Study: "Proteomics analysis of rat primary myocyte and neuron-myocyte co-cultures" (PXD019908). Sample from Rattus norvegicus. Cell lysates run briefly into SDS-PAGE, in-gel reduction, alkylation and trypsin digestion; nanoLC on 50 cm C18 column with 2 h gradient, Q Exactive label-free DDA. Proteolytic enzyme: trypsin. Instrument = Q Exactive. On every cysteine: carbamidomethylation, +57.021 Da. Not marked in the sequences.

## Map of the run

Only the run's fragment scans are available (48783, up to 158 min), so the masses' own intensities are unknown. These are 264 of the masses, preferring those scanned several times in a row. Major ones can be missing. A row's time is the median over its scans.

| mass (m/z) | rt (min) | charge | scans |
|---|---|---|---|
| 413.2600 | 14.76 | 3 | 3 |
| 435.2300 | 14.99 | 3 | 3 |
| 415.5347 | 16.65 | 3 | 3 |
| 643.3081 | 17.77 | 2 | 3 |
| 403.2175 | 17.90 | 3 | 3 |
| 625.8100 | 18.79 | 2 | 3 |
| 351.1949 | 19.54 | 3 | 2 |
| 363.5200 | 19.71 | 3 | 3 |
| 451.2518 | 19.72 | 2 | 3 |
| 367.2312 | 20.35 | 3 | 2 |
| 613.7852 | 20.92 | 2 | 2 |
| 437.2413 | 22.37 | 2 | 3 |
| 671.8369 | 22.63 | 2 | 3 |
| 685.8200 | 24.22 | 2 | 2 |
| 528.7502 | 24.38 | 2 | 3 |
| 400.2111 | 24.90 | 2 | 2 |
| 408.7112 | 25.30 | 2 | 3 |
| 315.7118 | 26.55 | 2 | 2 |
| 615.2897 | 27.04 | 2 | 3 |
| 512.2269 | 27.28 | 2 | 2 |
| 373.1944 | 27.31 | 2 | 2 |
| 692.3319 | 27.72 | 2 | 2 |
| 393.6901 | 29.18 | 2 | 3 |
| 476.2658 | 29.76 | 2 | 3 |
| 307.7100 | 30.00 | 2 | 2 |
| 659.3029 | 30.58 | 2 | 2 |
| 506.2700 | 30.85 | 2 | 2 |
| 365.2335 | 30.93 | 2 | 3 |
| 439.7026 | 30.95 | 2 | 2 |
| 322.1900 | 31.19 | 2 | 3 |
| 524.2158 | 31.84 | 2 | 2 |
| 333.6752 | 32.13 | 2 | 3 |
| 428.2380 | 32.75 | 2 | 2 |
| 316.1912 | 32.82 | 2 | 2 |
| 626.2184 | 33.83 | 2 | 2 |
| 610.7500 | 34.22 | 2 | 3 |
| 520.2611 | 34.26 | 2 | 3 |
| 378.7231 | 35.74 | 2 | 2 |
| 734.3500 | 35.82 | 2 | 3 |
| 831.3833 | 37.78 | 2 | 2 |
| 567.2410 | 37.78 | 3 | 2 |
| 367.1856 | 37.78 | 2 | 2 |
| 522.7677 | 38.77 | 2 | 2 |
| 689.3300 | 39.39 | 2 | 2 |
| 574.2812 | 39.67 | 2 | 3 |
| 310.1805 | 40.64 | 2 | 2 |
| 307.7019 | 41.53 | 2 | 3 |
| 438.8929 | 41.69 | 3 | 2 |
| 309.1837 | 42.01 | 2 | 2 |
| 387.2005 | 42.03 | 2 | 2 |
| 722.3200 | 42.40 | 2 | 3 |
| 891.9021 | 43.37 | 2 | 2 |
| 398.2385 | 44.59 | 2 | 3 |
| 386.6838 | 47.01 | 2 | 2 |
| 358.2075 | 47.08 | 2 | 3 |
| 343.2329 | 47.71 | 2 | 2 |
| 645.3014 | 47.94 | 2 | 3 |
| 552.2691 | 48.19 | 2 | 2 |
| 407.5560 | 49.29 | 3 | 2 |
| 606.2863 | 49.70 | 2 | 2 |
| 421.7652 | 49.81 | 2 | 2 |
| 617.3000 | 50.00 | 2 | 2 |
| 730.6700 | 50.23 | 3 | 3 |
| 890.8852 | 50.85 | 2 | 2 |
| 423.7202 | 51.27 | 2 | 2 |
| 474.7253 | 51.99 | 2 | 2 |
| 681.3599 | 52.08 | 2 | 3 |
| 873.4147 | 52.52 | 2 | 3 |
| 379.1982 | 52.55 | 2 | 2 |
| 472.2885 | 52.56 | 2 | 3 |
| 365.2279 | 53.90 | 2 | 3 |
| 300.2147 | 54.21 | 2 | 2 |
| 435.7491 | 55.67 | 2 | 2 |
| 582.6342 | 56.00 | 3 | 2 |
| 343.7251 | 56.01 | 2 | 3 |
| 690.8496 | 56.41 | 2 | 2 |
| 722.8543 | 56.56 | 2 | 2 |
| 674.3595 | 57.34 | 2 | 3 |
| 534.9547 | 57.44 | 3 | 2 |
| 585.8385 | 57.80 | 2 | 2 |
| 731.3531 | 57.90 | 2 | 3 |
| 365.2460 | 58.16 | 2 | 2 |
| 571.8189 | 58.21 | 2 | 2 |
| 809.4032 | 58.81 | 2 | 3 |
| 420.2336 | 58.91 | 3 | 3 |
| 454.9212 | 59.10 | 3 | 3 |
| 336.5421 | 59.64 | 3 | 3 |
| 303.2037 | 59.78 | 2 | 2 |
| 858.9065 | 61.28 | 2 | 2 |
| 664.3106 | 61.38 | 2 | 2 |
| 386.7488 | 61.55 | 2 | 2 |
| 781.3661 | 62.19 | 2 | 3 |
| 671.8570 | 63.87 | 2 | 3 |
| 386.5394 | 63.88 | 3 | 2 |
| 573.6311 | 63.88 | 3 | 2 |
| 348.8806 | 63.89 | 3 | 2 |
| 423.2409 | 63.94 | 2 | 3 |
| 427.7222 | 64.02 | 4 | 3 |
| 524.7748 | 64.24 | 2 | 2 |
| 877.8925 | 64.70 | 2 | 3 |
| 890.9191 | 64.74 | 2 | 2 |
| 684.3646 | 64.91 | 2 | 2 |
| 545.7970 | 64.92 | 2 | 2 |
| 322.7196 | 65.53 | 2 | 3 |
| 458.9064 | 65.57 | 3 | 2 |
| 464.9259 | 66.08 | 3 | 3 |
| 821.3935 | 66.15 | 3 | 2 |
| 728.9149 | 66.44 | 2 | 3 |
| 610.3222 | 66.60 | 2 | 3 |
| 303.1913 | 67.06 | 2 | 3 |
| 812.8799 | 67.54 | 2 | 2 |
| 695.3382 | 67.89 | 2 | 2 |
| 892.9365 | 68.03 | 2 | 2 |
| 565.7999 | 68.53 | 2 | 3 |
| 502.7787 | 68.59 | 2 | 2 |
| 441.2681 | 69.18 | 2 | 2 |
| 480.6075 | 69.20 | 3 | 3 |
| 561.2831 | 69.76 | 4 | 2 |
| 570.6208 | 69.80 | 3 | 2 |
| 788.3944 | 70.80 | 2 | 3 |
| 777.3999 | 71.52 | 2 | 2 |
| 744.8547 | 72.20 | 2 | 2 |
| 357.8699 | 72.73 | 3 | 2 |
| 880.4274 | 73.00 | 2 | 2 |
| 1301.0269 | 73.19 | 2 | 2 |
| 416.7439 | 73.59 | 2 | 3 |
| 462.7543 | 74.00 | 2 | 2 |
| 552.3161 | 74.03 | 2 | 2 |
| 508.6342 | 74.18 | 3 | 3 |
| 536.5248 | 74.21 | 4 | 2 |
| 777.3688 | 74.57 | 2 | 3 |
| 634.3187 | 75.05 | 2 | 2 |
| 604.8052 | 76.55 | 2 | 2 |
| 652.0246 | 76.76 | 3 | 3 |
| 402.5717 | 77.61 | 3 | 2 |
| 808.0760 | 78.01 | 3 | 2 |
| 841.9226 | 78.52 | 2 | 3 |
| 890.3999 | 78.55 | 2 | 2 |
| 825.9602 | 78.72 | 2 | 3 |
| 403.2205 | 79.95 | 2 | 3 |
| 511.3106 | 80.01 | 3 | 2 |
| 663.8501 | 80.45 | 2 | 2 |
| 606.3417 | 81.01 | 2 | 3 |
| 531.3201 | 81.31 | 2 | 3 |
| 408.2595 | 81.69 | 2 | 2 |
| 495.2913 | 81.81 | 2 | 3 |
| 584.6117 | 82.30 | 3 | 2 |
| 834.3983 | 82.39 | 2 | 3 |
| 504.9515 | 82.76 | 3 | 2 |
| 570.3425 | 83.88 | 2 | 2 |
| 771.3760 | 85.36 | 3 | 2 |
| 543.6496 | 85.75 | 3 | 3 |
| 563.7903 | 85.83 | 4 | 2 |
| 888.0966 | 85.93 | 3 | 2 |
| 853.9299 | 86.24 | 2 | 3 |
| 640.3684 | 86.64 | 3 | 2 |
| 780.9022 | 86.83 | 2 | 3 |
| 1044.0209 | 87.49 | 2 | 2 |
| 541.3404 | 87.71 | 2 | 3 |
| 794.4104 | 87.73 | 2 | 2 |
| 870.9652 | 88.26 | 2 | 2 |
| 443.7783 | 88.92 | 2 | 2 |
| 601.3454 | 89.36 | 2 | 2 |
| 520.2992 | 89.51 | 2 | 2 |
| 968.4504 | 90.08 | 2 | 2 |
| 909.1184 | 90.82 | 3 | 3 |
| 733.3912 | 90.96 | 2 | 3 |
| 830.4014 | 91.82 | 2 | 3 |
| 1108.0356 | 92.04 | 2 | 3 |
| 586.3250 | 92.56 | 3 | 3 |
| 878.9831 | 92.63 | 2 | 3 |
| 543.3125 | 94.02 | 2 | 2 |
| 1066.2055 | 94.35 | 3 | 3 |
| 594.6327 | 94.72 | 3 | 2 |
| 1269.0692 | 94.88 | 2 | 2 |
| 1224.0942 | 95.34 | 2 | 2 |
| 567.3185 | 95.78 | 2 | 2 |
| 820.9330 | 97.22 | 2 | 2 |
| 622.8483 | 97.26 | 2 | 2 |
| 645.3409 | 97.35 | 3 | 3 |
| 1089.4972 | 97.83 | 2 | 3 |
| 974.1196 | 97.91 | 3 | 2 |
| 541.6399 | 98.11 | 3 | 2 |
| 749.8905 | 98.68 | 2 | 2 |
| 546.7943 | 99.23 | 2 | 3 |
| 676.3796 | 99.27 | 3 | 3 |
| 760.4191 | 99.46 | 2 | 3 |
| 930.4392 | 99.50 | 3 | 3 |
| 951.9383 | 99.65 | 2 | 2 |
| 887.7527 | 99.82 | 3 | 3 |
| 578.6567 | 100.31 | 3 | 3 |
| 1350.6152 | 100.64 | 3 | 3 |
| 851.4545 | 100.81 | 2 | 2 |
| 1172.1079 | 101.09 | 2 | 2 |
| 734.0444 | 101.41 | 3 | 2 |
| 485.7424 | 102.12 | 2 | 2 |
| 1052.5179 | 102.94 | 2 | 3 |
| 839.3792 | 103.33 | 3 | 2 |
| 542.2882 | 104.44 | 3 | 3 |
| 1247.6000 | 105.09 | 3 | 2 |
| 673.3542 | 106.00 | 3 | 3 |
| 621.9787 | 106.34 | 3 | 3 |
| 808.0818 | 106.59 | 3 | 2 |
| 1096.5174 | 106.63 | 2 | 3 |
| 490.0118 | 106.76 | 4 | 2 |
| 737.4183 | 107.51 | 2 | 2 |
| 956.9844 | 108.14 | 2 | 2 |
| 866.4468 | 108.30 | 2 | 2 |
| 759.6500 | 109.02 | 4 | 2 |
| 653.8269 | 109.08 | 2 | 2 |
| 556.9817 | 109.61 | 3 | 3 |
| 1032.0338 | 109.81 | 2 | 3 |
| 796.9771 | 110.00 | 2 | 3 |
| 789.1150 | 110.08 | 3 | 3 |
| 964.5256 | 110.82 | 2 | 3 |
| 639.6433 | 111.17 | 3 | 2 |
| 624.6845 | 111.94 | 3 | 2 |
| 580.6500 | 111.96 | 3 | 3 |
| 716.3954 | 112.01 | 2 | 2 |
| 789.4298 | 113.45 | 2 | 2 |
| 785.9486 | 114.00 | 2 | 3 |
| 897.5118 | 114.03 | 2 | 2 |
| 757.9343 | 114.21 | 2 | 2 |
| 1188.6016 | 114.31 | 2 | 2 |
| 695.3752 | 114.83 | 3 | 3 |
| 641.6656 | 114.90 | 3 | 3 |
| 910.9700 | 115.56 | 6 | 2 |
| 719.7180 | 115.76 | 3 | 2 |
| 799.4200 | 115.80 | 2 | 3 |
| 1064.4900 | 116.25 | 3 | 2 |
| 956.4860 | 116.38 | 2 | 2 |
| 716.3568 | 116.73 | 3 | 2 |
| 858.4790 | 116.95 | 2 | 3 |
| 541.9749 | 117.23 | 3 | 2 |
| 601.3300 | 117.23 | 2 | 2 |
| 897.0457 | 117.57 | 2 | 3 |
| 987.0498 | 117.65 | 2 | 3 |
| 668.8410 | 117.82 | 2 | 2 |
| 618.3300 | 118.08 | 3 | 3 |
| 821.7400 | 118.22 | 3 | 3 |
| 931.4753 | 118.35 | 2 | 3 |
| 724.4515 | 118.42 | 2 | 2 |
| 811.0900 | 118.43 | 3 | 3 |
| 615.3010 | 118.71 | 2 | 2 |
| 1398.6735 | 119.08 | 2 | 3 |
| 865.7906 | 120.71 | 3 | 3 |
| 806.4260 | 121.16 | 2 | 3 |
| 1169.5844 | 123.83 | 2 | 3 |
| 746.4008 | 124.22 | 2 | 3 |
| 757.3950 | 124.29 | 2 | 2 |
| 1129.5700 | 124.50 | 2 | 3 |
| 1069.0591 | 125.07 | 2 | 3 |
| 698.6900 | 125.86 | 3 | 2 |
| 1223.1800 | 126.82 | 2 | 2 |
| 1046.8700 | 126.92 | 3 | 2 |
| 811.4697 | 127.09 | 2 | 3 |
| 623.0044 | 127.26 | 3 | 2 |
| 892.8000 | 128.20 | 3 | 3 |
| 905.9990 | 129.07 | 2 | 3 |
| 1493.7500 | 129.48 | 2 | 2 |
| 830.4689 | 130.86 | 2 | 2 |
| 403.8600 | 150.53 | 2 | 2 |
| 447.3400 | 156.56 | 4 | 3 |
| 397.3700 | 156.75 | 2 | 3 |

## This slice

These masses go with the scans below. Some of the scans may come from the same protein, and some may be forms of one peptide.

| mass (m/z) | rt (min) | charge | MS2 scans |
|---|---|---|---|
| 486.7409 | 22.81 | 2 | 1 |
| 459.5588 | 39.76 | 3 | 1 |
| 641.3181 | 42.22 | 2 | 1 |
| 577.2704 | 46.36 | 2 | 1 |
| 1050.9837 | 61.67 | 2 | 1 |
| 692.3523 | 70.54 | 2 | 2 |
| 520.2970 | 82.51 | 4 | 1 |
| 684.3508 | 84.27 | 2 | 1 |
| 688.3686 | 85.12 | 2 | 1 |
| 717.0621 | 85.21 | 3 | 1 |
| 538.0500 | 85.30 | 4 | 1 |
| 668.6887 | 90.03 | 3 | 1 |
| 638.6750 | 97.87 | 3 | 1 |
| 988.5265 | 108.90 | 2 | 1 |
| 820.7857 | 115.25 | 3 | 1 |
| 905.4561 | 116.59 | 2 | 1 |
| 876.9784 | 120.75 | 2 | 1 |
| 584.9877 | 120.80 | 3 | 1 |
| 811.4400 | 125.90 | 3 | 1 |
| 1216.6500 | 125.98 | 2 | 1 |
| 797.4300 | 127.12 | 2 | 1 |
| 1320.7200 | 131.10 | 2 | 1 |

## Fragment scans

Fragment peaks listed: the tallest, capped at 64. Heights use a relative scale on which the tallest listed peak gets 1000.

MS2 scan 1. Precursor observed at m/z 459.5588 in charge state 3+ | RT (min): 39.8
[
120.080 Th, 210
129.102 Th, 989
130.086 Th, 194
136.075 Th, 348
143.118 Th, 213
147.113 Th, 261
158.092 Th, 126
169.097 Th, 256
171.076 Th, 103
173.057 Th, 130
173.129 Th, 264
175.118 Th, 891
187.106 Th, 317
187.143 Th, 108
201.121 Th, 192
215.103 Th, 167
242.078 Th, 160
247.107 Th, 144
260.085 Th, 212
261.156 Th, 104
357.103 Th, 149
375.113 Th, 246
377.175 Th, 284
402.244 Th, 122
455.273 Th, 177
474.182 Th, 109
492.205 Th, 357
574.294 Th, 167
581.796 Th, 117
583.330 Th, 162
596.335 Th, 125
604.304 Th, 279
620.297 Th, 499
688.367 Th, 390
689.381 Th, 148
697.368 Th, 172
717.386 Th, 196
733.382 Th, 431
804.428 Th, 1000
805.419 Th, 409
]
Likeliest peptide: VDGSDVALKDSDR (secure, 99%)
From: Protein transport protein Sec31A (Sec31a, Q9Z2Q1)
Fragment ions: y1 175.118, y3 377.175, y4 492.205, y5 620.297, y6 733.382, y7 804.428, y11^2+ 581.796, b2 215.103, b5 474.182, y1-NH3 158.092, a2 187.106, DGS-H2O internal 242.078, DGS internal 260.085, DGSD internal 375.113

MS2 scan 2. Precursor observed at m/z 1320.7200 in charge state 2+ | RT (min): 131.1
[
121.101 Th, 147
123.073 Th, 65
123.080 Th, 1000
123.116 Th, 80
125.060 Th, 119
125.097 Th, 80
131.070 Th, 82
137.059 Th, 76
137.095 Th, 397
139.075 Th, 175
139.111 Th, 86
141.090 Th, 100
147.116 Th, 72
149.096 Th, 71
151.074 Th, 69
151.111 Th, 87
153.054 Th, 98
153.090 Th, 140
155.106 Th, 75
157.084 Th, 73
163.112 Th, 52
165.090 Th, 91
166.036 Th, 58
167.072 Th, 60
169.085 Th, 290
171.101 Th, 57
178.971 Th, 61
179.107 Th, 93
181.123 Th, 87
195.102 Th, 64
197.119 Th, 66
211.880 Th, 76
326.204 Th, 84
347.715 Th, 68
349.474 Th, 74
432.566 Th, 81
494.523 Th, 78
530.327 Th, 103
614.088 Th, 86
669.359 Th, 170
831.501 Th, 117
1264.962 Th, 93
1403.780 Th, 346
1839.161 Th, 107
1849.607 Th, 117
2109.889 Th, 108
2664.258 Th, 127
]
Likeliest peptide: AEIQNLGGELIVSALDSVTSLIQAAK (uncertain, 60%)
From: Catenin alpha 3 (Ctnna3, A0A0G2JX81), if the peptide is right
Fragment ions: y5 530.327, y8 831.501, y14 1403.780, b6 669.359

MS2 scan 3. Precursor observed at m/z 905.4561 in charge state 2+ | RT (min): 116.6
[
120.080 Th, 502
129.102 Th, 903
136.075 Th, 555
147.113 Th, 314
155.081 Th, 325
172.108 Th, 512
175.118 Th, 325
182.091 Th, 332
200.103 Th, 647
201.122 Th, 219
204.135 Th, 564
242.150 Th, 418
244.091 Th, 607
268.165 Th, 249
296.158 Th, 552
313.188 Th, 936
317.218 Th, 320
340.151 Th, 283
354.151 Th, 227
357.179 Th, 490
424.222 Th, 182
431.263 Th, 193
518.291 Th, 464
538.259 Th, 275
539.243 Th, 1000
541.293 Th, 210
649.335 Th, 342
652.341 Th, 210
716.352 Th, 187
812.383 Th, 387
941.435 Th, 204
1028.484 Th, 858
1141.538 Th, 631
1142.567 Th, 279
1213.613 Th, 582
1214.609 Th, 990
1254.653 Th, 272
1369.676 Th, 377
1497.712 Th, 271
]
Likeliest peptide: QALQDLLSEYMSNIGK (secure, 99%)
From: Catenin alpha 3 (Ctnna3, A0A0G2JX81)
Fragment ions: y1 147.113, y2 204.135, y3 317.218, y4 431.263, y5 518.291, y6 649.335, y7 812.383, y8 941.435, y9 1028.484, y10 1141.538, y11 1254.653, y12 1369.676, y13 1497.712, b2 200.103, b3 313.188, y1-H2O 129.102, b2-H2O 182.091, b3-NH3 296.158, b4-NH3 424.222, b5-H2O 538.259, b5-NH3 539.243, b6-NH3 652.341, a2 172.108, LS internal 201.122, LQ internal 242.150, QD internal 244.091, LQD internal 357.179, Imm-Y 136.075

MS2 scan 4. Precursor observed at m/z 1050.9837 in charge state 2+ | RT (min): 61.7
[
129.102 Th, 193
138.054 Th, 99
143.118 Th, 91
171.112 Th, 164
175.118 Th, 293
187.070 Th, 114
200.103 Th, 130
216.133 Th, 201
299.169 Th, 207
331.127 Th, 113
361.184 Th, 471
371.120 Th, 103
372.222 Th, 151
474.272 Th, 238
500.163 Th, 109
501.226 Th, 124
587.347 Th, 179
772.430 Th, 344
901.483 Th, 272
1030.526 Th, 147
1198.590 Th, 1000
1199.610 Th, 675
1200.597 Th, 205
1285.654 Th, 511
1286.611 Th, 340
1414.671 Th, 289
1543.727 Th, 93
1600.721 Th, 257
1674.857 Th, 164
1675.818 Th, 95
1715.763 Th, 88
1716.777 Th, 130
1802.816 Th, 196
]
Likeliest peptide: VAQSDGEESPAEEGQLLGER (secure, 99%)
From: Protein transport protein Sec31A (Sec31a, Q9Z2Q1)
Fragment ions: y1 175.118, y3 361.184, y4 474.272, y5 587.347, y7 772.430, y8 901.483, y9 1030.526, y11 1198.590, y12 1285.654, y13 1414.671, y14 1543.727, y15 1600.721, y16 1715.763, y17 1802.816, b2 171.112, b3 299.169, b5 501.226, a2 143.118, GE internal 187.070, AQ internal 200.103, y16 13C 1716.777

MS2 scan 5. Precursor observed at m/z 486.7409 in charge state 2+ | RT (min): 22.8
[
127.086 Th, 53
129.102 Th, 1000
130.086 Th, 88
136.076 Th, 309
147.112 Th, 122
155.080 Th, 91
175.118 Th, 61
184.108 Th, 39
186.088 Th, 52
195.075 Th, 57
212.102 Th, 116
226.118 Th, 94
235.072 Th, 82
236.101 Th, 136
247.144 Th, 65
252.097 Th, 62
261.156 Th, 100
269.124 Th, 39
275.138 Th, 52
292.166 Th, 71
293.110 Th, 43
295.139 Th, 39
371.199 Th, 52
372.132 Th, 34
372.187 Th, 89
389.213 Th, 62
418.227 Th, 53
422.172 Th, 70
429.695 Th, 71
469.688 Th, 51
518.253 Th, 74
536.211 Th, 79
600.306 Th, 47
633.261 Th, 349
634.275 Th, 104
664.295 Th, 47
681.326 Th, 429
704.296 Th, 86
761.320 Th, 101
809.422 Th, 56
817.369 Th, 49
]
Likeliest peptide: YKYEQNK (secure, 99%)
From: Guanine nucleotide-binding protein subunit alpha-11 (Gna11, Q9JID2)
Fragment ions: y1 147.112, y2 261.156, y3 389.213, y4 518.253, y5 681.326, y6 809.422, b2 292.166, y1-H2O 129.102, y1-NH3 130.086, y3-NH3 372.187, y5-NH3 664.295, b2-NH3 275.138, Imm-Y 136.076
Further peaks fit a co-eluting peptide: NPGAPNCDK (2+), giving b2 212.102, b3 269.124, y3 422.172, y4 536.211, y5 633.261, y7 761.320

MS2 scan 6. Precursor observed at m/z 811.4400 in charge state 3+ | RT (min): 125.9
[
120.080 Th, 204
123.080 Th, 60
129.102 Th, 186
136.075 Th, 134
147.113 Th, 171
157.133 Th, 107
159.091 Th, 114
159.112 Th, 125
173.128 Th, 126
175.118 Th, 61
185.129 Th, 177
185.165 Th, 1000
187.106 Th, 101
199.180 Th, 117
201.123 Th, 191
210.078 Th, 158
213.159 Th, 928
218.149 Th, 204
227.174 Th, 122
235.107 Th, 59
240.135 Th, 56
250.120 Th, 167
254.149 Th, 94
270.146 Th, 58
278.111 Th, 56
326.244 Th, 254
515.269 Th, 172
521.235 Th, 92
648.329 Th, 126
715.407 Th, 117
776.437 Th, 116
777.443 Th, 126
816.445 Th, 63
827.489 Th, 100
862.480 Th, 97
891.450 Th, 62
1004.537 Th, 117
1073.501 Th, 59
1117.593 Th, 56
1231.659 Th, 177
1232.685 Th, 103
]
Likeliest peptide: VLLASVEEATWNLLDKGEMIAK as its M+2 isotope (probable, 90%)
From: Catenin alpha 3 (Ctnna3, A0A0G2JX81)
Fragment ions: y1 147.113, y2 218.149, y6 648.329, y7 776.437, y8 891.450, y9 1004.537, y11 1231.659, b2 213.159, b3 326.244, y1-H2O 129.102, y2-NH3 201.123, a2 185.165, LA-CO internal 157.133, SV-CO internal 159.112, LA internal 185.129, SV internal 187.106, LL-CO internal 199.180, LL internal 227.174, Imm-W 159.091, y7 13C 777.443

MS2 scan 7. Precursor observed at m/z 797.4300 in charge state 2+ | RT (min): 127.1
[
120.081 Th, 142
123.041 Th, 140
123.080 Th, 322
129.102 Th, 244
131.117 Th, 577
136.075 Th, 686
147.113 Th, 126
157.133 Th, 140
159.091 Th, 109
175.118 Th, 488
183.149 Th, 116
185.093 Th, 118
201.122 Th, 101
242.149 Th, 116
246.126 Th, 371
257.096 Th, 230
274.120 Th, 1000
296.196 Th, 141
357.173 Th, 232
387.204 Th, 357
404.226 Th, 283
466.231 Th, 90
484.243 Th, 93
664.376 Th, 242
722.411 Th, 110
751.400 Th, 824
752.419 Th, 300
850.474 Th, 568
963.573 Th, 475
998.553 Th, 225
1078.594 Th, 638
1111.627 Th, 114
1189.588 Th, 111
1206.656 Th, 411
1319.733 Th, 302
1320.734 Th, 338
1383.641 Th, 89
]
Likeliest peptide: LCLQDLVSFITQR as its M+1 isotope (secure, 99%)
From: PML nuclear body scaffold (Pml, F1M589)
Fragment ions: y1 175.118, y3 404.226, y5 664.376, y6 751.400, y7 850.474, y8 963.573, y9 1078.594, y10 1206.656, y11 1319.733, b2 274.120, b3 387.204, a2 246.126, LQ internal 242.149, LQD internal 357.173, Imm-F 120.081, y11 13C 1320.734

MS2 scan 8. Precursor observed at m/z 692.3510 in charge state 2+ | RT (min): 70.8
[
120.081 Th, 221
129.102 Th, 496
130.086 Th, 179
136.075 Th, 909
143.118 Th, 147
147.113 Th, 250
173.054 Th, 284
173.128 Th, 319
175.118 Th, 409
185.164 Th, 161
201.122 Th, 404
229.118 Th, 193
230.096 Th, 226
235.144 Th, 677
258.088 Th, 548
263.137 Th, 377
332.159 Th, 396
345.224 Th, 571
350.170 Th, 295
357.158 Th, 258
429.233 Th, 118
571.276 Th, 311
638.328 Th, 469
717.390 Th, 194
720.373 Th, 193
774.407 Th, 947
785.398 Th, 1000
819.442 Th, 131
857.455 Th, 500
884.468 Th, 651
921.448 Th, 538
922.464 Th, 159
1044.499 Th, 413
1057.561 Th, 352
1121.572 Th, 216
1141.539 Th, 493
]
Likeliest peptide: VYSIM[+15.9949]GGSIDGLR (secure, 99%)
From: Protein transport protein Sec31A (Sec31a, Q9Z2Q1)
Fragment ions: y1 175.118, y3 345.224, y7 717.390, y8 774.407, y9 921.448, y11 1121.572, b2 263.137, b3 350.170, y11-CH4SO 1057.561, b3-H2O 332.159, a2 235.144, Imm-Y 136.075

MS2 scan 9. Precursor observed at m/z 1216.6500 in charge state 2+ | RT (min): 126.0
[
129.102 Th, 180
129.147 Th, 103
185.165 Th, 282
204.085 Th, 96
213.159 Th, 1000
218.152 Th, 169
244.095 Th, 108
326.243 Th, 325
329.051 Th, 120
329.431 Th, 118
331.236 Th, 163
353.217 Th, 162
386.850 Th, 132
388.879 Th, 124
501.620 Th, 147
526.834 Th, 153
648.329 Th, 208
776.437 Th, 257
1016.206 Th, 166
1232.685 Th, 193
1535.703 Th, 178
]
Likeliest peptide: VLLASVEEATWNLLDKGEMIAK as its M+2 isotope (probable, 85%)
From: Catenin alpha 3 (Ctnna3, A0A0G2JX81)
Fragment ions: y2 218.152, y3 331.236, y6 648.329, y7 776.437, b2 213.159, b3 326.243, y1-H2O 129.102, a2 185.165

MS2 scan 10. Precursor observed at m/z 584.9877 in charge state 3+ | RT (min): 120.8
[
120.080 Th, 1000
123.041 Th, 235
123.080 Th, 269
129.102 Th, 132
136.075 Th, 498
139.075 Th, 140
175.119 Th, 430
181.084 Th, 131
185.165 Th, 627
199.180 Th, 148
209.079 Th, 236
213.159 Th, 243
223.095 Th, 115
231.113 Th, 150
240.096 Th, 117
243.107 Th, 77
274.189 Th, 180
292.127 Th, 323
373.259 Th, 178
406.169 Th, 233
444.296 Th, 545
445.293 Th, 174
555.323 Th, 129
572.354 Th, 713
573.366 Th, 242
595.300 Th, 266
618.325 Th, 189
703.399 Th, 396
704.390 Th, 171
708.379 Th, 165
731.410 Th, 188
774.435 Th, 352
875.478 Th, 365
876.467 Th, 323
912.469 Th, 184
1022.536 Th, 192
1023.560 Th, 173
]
Likeliest peptide: LVYQNIFTAMQAVVR (secure, 99%)
From: Guanine nucleotide-binding protein subunit alpha-11 (Gna11, Q9JID2)
Fragment ions: y1 175.119, y2 274.189, y3 373.259, y4 444.296, y5 572.354, y6 703.399, y7 774.435, y8 875.478, y9 1022.536, b2 213.159, b5 618.325, b6 731.410, y5-NH3 555.323, a2 185.165, YQ internal 292.127, Imm-F 120.080, Imm-Y 136.075

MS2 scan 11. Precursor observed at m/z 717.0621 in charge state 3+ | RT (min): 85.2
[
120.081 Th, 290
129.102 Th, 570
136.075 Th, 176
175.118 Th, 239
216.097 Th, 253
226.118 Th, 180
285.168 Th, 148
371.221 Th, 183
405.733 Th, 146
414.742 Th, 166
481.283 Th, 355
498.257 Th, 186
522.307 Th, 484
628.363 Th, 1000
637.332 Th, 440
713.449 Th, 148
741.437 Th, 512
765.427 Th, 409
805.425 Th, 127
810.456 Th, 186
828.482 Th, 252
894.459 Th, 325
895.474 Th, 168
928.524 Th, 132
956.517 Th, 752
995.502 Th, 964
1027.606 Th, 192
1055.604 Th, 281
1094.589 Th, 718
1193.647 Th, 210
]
Likeliest peptide: RQPVFISQVVTEKDFLSR (secure, 99%)
From: Protein transport protein Sec31A (Sec31a, Q9Z2Q1)
Fragment ions: y1 175.118, y4 522.307, y5 637.332, y6 765.427, y7 894.459, y8 995.502, y8^2+ 498.257, y9 1094.589, y10 1193.647, b2 285.168, b4 481.283, b5 628.363, b6 741.437, b6^2+ 371.221, b7 828.482, b7^2+ 414.742, b8 956.517, b9 1055.604, b7-H2O 810.456, b7-H2O^2+ 405.733, b14-H2O^2+ 805.425, a6 713.449, a9 1027.606, SQ internal 216.097, QP internal 226.118, Imm-F 120.081

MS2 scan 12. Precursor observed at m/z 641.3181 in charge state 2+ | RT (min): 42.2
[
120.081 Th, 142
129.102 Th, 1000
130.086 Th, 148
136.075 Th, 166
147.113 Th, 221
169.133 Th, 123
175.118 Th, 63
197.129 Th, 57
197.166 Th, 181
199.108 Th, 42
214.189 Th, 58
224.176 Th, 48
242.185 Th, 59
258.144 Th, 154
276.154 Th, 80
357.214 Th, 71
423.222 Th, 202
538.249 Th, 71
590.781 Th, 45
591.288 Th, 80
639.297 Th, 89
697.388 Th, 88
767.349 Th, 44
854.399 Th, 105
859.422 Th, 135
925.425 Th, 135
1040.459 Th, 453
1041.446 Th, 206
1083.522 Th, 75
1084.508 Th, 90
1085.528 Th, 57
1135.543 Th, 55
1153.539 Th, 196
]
Likeliest peptide: KIDASQTDFEK (secure, 99%)
From: Protein transport protein Sec31A (Sec31a, Q9Z2Q1)
Fragment ions: y1 147.113, y2 276.154, y3 423.222, y4 538.249, y5 639.297, y6 767.349, y7 854.399, y8 925.425, y9 1040.459, y10 1153.539, b2 242.185, b3 357.214, b5^2+ 258.144, b8 859.422, b10 1135.543, y1-H2O 129.102, y1-NH3 130.086, b2-H2O 224.176, a2 214.189, Imm-F 120.081

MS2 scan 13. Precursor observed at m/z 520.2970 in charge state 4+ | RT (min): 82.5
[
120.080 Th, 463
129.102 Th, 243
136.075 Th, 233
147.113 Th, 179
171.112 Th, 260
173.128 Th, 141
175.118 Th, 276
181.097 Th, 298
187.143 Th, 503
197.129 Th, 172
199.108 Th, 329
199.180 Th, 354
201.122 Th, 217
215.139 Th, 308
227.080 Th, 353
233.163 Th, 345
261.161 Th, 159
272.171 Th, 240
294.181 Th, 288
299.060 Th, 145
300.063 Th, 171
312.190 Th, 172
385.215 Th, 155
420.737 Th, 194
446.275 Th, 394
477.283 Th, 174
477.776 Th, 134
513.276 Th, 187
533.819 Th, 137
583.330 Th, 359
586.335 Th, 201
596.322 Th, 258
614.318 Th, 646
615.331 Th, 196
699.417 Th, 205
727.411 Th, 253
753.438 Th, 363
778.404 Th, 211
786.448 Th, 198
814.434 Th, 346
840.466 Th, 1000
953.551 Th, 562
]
Likeliest peptide: LRDQTLSPTIISGLHSIAR (secure, 99%)
From: Protein transport protein Sec31A (Sec31a, Q9Z2Q1)
Fragment ions: y1 175.118, y4 446.275, y5 583.330, y7 753.438, y8 840.466, y8^2+ 420.737, y9 953.551, y9^2+ 477.283, y10^2+ 533.819, b3 385.215, b4 513.276, b5 614.318, b6 727.411, b7 814.434, b5-H2O 596.322, a6 699.417, a7 786.448, GL internal 171.112, LS-CO internal 173.128, PT-H2O internal 181.097, TL-CO internal 187.143, TL-H2O internal 197.129, PT internal 199.108, LS internal 201.122, TL internal 215.139, PTI-H2O internal 294.181, PTI internal 312.190

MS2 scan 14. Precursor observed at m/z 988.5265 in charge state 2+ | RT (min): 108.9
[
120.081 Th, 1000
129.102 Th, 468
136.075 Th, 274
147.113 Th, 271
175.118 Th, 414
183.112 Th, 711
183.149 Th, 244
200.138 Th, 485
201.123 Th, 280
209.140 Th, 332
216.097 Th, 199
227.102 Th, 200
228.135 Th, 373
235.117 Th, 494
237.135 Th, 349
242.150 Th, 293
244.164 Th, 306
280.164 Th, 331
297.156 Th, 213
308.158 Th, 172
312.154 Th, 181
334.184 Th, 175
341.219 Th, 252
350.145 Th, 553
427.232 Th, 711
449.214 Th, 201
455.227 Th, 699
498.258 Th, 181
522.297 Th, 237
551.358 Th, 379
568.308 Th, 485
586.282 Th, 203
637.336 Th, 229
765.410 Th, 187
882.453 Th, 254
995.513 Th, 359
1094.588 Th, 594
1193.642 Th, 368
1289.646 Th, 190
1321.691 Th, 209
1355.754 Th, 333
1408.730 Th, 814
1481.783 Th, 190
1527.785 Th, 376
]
Against scan 11, this peptide measures about 173.13 Da lighter. Shared peaks include scan 11's y1, y4, y5, y6, y8, y8^2+, y9 and y10. Moved by the same mass: that scan's b4 to 308.158 (b3 here), b5 to 455.227 (b4 here), b6 to 568.308 (b5 here).
Likeliest peptide: [-17.0265]-QPVFISQVVTEKDFLSR (secure, 99%)
From: Protein transport protein Sec31A (Sec31a, Q9Z2Q1)
Fragment ions: y1 175.118, y4 522.297, y5 637.336, y6 765.410, y8 995.513, y8^2+ 498.258, y9 1094.588, y10 1193.642, y11 1321.691, y12 1408.730, b3 308.158, b4 455.227, b5 568.308, b8 882.453, a3 280.164, a4 427.232, Imm-F 120.081

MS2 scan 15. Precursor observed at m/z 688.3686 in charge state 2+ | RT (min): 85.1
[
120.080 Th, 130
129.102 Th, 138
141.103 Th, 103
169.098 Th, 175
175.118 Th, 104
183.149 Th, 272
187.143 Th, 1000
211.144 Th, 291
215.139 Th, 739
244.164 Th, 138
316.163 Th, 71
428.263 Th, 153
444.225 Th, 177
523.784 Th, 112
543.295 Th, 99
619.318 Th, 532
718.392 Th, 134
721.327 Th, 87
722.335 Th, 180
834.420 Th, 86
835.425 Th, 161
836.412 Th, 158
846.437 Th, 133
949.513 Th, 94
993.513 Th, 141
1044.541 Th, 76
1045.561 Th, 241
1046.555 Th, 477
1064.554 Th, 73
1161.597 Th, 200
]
Likeliest peptide: TLPAFQVPYPSR (secure, 99%)
From: Endoplasmic reticulum protein SC65 (P3h4, Q64375)
Fragment ions: y1 175.118, y5 619.318, y6 718.392, y7 846.437, y8 993.513, y9 1064.554, y10 1161.597, b2 215.139, y9-H2O 1046.555, y9-H2O^2+ 523.784, a2 187.143, PA-CO internal 141.103, PA internal 169.098, LP-CO internal 183.149, LP internal 211.144, PAF internal 316.163, PAFQ internal 444.225, PAFQV internal 543.295, Imm-F 120.080

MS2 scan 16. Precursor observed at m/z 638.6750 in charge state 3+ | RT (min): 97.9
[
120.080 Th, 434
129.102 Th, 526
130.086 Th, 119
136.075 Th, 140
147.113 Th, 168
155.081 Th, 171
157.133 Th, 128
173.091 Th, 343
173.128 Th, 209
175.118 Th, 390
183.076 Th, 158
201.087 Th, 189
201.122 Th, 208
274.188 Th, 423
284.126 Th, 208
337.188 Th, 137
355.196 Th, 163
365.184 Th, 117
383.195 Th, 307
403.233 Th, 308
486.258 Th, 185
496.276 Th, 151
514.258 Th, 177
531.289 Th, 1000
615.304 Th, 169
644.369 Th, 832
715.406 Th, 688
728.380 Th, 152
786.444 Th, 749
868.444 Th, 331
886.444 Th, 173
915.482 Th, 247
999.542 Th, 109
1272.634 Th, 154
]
Likeliest peptide: EATVLKEDLEAALQEVR (secure, 99%)
From: Catenin alpha 3 (Ctnna3, A0A0G2JX81)
Fragment ions: y1 175.118, y2 274.188, y3 403.233, y4 531.289, y5 644.369, y6 715.406, y7 786.444, y8 915.482, y11 1272.634, b2 201.087, b8 886.444, b9 999.542, y4-NH3 514.258, b2-H2O 183.076, b3-H2O 284.126, b4-H2O 383.195, b5-H2O 496.276, b8-H2O 868.444, a2 173.091, TV-CO internal 173.128, TV internal 201.122

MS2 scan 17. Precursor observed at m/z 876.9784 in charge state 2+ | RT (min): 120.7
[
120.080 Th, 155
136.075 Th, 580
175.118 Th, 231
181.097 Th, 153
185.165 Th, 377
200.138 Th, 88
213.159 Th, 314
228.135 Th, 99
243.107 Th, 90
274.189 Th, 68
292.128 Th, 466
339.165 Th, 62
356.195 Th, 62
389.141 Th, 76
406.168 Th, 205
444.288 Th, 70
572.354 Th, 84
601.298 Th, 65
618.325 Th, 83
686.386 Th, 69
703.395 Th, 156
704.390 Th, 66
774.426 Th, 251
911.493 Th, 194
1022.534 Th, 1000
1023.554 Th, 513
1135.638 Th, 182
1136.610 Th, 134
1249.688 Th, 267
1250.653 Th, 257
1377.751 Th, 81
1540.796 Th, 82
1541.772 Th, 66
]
The same neutral mass as scan 10, at another charge and at about the same time. Recurring here: that scan's b5, y1, y2, y4, y5, y6, y7 and y9.
Likeliest peptide: LVYQNIFTAMQAVVR (secure, 99%)
From: Guanine nucleotide-binding protein subunit alpha-11 (Gna11, Q9JID2)
Fragment ions: y1 175.118, y2 274.189, y4 444.288, y5 572.354, y6 703.395, y7 774.426, y9 1022.534, y10 1135.638, y11 1249.688, y12 1377.751, y13 1540.796, b2 213.159, b5 618.325, b5-NH3 601.298, a2 185.165, NI-CO internal 200.138, NI internal 228.135, YQ internal 292.128, QNI internal 356.195, Imm-F 120.080, Imm-Y 136.075

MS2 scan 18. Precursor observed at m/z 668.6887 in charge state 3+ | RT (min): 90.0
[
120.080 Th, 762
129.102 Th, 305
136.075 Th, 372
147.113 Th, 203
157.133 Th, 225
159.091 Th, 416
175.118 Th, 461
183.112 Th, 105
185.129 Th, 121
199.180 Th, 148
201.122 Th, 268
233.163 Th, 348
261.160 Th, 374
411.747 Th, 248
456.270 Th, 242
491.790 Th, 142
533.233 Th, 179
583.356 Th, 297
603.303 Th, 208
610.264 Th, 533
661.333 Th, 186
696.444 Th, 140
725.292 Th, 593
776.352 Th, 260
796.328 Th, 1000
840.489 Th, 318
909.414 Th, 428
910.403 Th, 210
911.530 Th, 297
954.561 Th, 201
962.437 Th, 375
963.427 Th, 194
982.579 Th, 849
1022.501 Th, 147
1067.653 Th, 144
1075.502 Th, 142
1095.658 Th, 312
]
Likeliest peptide: RLEAIISGAALLADSSCTR (secure, 99%)
From: Catenin alpha 3 (Ctnna3, A0A0G2JX81)
Fragment ions: y1 175.118, y5 610.264, y6 725.292, y7 796.328, y8 909.414, y9 1022.501, b5 583.356, b6 696.444, b8 840.489, b9 911.530, b9^2+ 456.270, b10 982.579, b10^2+ 491.790, b11 1095.658, b8-H2O^2+ 411.747, AI-CO internal 157.133, IS-H2O internal 183.112, AI internal 185.129, IS internal 201.122

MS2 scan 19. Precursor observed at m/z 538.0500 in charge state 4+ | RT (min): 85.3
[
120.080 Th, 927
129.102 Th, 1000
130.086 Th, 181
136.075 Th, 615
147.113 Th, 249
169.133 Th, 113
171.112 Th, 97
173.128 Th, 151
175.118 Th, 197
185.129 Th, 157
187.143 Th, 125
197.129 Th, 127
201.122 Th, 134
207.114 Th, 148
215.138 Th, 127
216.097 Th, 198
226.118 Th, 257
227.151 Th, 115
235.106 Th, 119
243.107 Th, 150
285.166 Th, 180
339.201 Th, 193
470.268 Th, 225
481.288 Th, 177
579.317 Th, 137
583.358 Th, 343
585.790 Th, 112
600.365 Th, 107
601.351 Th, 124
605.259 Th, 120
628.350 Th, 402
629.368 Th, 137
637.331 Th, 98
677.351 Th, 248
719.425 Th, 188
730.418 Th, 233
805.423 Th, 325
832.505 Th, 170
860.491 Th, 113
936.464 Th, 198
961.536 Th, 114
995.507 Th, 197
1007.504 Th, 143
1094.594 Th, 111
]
The same neutral mass as scan 11, in a different charge state and at about the same time. Shared peaks include that scan's b2, b4, b5, y1, y5, y8 and y9.
Likeliest peptide: RQPVFISQVVTEKDFLSR (probable, 90%)
From: Protein transport protein Sec31A (Sec31a, Q9Z2Q1)
Fragment ions: y1 175.118, y5 637.331, y8 995.507, y9 1094.594, b2 285.166, b4 481.288, b5 628.350, b14-H2O^2+ 805.423, a5 600.365, Imm-F 120.080

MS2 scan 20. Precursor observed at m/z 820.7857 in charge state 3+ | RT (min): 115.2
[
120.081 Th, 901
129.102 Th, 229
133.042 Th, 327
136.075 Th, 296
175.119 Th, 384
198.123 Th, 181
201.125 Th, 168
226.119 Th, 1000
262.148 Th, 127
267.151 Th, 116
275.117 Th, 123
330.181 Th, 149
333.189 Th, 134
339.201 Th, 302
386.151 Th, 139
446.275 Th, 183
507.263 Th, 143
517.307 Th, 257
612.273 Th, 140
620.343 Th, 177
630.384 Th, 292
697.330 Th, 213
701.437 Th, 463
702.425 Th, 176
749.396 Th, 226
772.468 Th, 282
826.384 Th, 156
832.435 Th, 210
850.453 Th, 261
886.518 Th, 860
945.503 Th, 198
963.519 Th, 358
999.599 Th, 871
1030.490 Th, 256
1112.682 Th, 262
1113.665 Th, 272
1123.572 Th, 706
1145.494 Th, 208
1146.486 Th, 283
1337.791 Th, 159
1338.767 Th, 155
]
Likeliest peptide: IAANHLETLCPQIINAALALASR (secure, 99%)
From: Catenin alpha 3 (Ctnna3, A0A0G2JX81)
Fragment ions: y1 175.119, y2 262.148, y3 333.189, y4 446.275, y5 517.307, y6 630.384, y7 701.437, y8 772.468, y9 886.518, y10 999.599, y11 1112.682, y13 1337.791, b5 507.263, b6 620.343, b7 749.396, b8 850.453, b9 963.519, b10 1123.572, b8-H2O 832.435, b9-H2O 945.503, PQ-CO internal 198.123, PQ internal 226.119, PQI internal 339.201, CPQ internal 386.151, Imm-C(cam) 133.042

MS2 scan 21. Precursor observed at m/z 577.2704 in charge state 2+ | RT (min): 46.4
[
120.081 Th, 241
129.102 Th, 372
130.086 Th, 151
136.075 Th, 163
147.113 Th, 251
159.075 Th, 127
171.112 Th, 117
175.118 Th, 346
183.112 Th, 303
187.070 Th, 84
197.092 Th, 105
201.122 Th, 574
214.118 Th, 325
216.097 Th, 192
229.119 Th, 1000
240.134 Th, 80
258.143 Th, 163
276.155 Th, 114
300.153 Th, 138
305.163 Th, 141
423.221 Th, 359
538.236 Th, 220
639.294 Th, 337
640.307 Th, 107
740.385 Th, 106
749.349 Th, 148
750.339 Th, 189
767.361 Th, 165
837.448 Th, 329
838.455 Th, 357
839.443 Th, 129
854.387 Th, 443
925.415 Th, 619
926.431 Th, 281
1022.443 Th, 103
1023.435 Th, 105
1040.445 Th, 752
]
Against scan 12, this peptide measures about 128.10 Da lighter. The peaks in common include scan 12's y1, y2, y3, y5, y6, y7, y8 and y9. Shifted by that mass: that scan's b3 to 229.119 (b2 here).
Likeliest peptide: IDASQTDFEK (secure, 99%)
From: Protein transport protein Sec31A (Sec31a, Q9Z2Q1)
Fragment ions: y1 147.113, y2 276.155, y3 423.221, y5 639.294, y6 767.361, y7 854.387, y8 925.415, y9 1040.445, b2 229.119, b3 300.153, y1-H2O 129.102, y1-NH3 130.086, y2-H2O 258.143, y6-H2O 749.349, y6-NH3 750.339, y9-H2O 1022.443, y9-NH3 1023.435, a2 201.122, AS internal 159.075, DA internal 187.070, SQ internal 216.097, Imm-F 120.081

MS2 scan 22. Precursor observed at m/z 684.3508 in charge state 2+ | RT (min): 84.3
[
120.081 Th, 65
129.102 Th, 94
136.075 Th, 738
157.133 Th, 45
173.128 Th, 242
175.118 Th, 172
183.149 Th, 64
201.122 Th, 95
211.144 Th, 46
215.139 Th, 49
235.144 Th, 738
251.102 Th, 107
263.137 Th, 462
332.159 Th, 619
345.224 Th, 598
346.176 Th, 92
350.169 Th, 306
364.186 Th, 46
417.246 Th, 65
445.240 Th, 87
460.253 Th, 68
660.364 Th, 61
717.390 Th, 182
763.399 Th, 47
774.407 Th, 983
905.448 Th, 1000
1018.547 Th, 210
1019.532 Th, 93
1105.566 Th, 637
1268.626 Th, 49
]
Compared with scan 8, this peptide measures about 16.00 Da lighter. Shared peaks include scan 8's b2, b3, y1, y3, y7 and y8. Shifted by that mass: scan 8's y9 to 905.448, y11 to 1105.566.
Likeliest peptide: VYSIMGGSIDGLR (secure, 99%)
From: Protein transport protein Sec31A (Sec31a, Q9Z2Q1)
Fragment ions: y1 175.118, y3 345.224, y4 460.253, y6 660.364, y7 717.390, y8 774.407, y9 905.448, y10 1018.547, y11 1105.566, y12 1268.626, b2 263.137, b3 350.169, b3-H2O 332.159, b4-H2O 445.240, a2 235.144, SI-CO internal 173.128, SI internal 201.122, YS internal 251.102, YSI-H2O internal 346.176, YSI internal 364.186, Imm-Y 136.075

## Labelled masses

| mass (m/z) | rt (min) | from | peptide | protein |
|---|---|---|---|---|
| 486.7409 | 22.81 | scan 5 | YKYEQNK | Gna11 |
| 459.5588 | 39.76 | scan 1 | VDGSDVALKDSDR | Sec31a |
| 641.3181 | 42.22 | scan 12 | KIDASQTDFEK | Sec31a |
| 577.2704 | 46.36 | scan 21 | IDASQTDFEK | Sec31a |
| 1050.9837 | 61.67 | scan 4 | VAQSDGEESPAEEGQLLGER | Sec31a |
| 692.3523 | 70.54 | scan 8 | VYSIM[+15.9949]GGSIDGLR | Sec31a |
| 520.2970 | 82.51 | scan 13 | LRDQTLSPTIISGLHSIAR | Sec31a |
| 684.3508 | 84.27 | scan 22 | VYSIMGGSIDGLR | Sec31a |
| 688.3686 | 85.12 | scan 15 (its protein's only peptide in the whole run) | TLPAFQVPYPSR | P3h4 (rests on one peptide) |
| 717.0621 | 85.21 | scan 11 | RQPVFISQVVTEKDFLSR | Sec31a |
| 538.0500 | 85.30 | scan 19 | RQPVFISQVVTEKDFLSR | Sec31a |
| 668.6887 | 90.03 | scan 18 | RLEAIISGAALLADSSCTR | Ctnna3 |
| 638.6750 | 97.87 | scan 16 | EATVLKEDLEAALQEVR | Ctnna3 |
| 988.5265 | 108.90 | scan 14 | [-17.0265]-QPVFISQVVTEKDFLSR | Sec31a |
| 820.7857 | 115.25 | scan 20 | IAANHLETLCPQIINAALALASR | Ctnna3 |
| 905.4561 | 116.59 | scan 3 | QALQDLLSEYMSNIGK | Ctnna3 |
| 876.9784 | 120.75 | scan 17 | LVYQNIFTAMQAVVR | Gna11 |
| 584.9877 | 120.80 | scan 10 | LVYQNIFTAMQAVVR | Gna11 |
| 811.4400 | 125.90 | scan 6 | VLLASVEEATWNLLDKGEMIAK as its M+2 isotope | Ctnna3 |
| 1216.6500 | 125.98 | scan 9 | VLLASVEEATWNLLDKGEMIAK as its M+2 isotope | Ctnna3 |
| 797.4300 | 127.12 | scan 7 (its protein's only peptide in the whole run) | LCLQDLVSFITQR as its M+1 isotope | Pml (rests on one peptide) |
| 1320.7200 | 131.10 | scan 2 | AEIQNLGGELIVSALDSVTSLIQAAK (uncertain) | Ctnna3, if the peptide is right |

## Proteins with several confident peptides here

- Scans 1, 4, 8, 11, 12, 13, 14, 19, 21 and 22: 8 peptides of Protein transport protein Sec31A (Sec31a, Q9Z2Q1). These scans cover residues 330-342, 423-440, 460-470, 510-542 and 1186-1204 of its 1249 residues.
- Scans 3, 6, 9, 16, 18 and 20: 5 peptides of Catenin alpha 3 (Ctnna3, A0A0G2JX81). These scans cover residues 76-114, 322-340, 356-371 and 466-488 of its 914 residues. Scan 2 may belong here too.
- Scans 5, 10 and 17: 2 peptides of Guanine nucleotide-binding protein subunit alpha-11 (Gna11, Q9JID2). These scans cover residues 78-92 and 101-107 of its 359 residues.